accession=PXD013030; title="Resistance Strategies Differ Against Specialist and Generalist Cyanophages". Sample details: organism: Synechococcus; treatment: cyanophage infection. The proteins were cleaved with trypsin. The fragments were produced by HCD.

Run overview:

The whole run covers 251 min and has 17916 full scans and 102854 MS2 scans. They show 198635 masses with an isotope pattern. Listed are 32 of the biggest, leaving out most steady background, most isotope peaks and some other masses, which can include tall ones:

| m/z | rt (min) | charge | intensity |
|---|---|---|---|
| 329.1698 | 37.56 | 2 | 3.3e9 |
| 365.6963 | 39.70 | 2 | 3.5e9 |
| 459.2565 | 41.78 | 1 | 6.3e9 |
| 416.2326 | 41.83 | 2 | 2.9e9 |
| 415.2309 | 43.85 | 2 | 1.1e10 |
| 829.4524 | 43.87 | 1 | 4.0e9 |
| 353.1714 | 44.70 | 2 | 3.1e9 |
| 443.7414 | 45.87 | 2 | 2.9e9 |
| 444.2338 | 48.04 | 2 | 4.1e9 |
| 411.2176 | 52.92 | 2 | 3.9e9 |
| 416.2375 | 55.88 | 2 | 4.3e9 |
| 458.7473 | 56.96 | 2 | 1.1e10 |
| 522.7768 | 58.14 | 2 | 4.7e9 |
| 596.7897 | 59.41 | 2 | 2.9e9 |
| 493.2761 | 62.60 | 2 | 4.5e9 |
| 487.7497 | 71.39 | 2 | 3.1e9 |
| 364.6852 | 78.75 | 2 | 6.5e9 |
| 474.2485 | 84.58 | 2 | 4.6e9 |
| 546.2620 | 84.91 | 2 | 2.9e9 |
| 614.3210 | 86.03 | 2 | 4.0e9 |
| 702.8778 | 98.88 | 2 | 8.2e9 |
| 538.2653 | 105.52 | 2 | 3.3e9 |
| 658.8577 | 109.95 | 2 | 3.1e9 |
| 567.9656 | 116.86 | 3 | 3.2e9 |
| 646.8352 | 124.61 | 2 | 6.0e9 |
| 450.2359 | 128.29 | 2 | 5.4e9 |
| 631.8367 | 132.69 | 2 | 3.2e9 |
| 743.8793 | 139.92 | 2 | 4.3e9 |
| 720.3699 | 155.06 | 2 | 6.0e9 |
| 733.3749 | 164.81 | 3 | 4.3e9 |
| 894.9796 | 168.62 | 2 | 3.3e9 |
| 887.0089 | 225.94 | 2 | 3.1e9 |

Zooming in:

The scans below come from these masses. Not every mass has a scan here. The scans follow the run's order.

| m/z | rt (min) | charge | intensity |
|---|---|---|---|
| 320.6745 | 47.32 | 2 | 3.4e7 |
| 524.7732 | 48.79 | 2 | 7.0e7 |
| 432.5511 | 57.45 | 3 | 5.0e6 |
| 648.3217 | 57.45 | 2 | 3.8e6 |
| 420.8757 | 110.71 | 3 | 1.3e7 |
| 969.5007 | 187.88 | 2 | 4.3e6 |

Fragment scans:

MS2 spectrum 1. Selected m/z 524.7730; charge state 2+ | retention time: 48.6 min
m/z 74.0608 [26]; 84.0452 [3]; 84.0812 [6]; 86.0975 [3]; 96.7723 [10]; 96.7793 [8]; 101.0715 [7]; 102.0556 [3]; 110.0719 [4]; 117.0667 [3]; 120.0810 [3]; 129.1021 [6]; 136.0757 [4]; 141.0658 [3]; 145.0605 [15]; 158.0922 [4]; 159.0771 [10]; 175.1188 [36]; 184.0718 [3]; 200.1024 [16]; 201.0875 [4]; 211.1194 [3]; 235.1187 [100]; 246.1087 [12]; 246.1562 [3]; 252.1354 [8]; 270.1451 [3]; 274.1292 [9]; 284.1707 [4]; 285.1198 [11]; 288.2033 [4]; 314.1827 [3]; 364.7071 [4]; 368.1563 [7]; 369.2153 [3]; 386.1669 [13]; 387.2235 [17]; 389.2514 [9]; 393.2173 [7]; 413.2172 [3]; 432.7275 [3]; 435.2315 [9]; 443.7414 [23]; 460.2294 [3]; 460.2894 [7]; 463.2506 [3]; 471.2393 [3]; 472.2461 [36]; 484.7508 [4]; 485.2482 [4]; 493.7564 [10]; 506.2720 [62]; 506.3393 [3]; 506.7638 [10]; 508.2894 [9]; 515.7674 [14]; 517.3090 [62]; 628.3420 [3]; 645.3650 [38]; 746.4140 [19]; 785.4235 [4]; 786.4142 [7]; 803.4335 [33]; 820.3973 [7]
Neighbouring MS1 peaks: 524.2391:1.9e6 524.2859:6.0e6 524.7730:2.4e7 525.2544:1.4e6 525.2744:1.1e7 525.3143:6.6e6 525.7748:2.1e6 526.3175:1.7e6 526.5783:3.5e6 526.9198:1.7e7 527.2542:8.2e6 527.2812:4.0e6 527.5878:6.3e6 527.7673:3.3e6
Leading candidate: SGTGTQGATLR (0.99)
Assignments: 175.1188: y1, 288.2033: y2, 389.2514: y3, 460.2894: y4, 517.3090: y5, 645.3650: y6, 746.4140: y7, 803.4335: y8, 145.0605: b2, 246.1087: b3, 158.0922: y1-NH3, 628.3420: y6-NH3, 314.1827: y6-H2O++, 364.7071: y7-H2O++, 785.4235: y8-H2O, 786.4142: y8-NH3, 393.2173: y8-H2O++, 443.7414: y9-H2O++, 472.2461: y10-H2O++, 285.1198: b4-H2O, 386.1669: b5-H2O, 117.0667: a2, 515.7674: parent-H2O++, 141.0658: internal GT-H2O, 159.0771: internal GT, 74.0608: Imm-T, 84.0452: Imm-Q-NH3, 86.0975: Imm-L/I, 101.0715: Imm-Q

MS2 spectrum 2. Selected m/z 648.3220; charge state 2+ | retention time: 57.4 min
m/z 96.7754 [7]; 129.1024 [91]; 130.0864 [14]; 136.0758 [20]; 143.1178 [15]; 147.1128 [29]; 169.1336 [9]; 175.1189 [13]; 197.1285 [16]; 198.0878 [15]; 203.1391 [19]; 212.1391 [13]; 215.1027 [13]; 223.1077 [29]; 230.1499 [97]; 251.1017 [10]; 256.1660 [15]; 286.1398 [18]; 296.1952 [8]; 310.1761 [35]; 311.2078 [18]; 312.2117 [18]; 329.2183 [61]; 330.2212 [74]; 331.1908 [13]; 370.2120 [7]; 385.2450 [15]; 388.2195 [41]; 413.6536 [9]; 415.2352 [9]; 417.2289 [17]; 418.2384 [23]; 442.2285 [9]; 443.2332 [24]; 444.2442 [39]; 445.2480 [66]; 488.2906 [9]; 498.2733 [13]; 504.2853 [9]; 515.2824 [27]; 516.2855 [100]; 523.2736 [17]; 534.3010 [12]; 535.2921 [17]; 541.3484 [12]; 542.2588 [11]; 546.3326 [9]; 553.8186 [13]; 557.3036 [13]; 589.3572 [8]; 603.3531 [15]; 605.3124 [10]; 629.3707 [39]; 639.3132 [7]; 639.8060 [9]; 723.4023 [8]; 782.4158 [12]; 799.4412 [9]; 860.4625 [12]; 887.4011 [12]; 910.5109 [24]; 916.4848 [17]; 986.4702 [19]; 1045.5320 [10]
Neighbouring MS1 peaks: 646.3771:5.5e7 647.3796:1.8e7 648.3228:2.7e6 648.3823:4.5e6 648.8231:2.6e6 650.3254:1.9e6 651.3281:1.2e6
Leading candidate: SYGQHNTVVYK (0.99)
Assignments: 147.1128: y1, 310.1761: y2, 723.4023: y6, 860.4625: y7, 523.2736: y9++, 251.1017: b2, 887.4011: b8, 986.4702: b9, 129.1024: y1-H2O, 130.0864: y1-NH3, 223.1077: a2, 639.3132: parent-H2O++, 639.8060: parent-NH3++, 136.0758: Imm-Y

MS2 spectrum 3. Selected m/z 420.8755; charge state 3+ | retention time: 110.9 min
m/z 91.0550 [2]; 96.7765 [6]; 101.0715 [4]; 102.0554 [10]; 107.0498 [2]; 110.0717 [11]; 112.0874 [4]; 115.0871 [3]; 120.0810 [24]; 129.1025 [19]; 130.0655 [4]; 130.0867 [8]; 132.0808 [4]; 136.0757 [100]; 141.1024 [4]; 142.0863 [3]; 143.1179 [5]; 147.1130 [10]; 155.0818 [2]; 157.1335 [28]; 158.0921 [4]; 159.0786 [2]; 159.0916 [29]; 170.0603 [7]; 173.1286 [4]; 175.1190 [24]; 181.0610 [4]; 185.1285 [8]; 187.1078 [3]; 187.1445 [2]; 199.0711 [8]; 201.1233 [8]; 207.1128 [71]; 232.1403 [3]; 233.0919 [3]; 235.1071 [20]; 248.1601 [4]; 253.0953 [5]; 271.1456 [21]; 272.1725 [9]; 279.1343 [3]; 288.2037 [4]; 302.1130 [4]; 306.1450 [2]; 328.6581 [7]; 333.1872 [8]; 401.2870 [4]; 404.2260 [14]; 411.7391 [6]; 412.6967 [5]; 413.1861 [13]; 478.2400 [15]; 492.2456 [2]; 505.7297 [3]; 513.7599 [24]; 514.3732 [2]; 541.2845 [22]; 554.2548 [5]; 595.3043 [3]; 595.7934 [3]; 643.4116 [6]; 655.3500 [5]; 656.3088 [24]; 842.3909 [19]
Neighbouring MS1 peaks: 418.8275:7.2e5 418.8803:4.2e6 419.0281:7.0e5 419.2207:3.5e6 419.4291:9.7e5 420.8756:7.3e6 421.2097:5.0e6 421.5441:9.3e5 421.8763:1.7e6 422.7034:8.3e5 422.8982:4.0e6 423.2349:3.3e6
Leading candidate: no peptide assigned

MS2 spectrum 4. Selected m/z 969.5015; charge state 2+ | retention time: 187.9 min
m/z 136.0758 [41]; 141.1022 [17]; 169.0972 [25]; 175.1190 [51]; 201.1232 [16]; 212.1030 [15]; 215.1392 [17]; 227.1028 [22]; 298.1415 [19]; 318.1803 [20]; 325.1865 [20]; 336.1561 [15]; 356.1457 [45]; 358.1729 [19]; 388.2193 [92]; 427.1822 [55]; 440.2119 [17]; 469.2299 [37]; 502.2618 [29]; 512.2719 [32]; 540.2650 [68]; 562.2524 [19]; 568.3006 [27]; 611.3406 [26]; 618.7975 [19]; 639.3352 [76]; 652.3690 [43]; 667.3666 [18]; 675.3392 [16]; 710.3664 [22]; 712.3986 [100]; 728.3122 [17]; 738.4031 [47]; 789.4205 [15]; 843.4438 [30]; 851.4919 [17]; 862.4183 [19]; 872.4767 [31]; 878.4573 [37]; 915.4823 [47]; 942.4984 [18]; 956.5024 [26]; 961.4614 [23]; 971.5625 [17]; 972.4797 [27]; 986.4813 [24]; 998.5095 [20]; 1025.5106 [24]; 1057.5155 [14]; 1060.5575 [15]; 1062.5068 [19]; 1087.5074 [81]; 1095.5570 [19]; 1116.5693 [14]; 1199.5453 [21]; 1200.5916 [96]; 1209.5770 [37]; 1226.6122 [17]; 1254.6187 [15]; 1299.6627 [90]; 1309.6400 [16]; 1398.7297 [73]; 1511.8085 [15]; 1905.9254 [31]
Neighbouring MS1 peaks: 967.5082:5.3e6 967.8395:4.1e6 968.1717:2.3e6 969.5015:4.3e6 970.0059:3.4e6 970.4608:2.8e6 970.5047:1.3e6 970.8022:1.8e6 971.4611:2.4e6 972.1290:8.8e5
Leading candidate: unknown

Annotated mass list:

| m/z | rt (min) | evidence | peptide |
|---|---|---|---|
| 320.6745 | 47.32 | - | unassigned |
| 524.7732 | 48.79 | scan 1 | SGTGTQGATLR |
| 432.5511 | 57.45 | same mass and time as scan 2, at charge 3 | SYGQHNTVVYK |
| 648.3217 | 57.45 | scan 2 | SYGQHNTVVYK |
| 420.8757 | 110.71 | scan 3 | unassigned |
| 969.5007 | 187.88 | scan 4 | unassigned |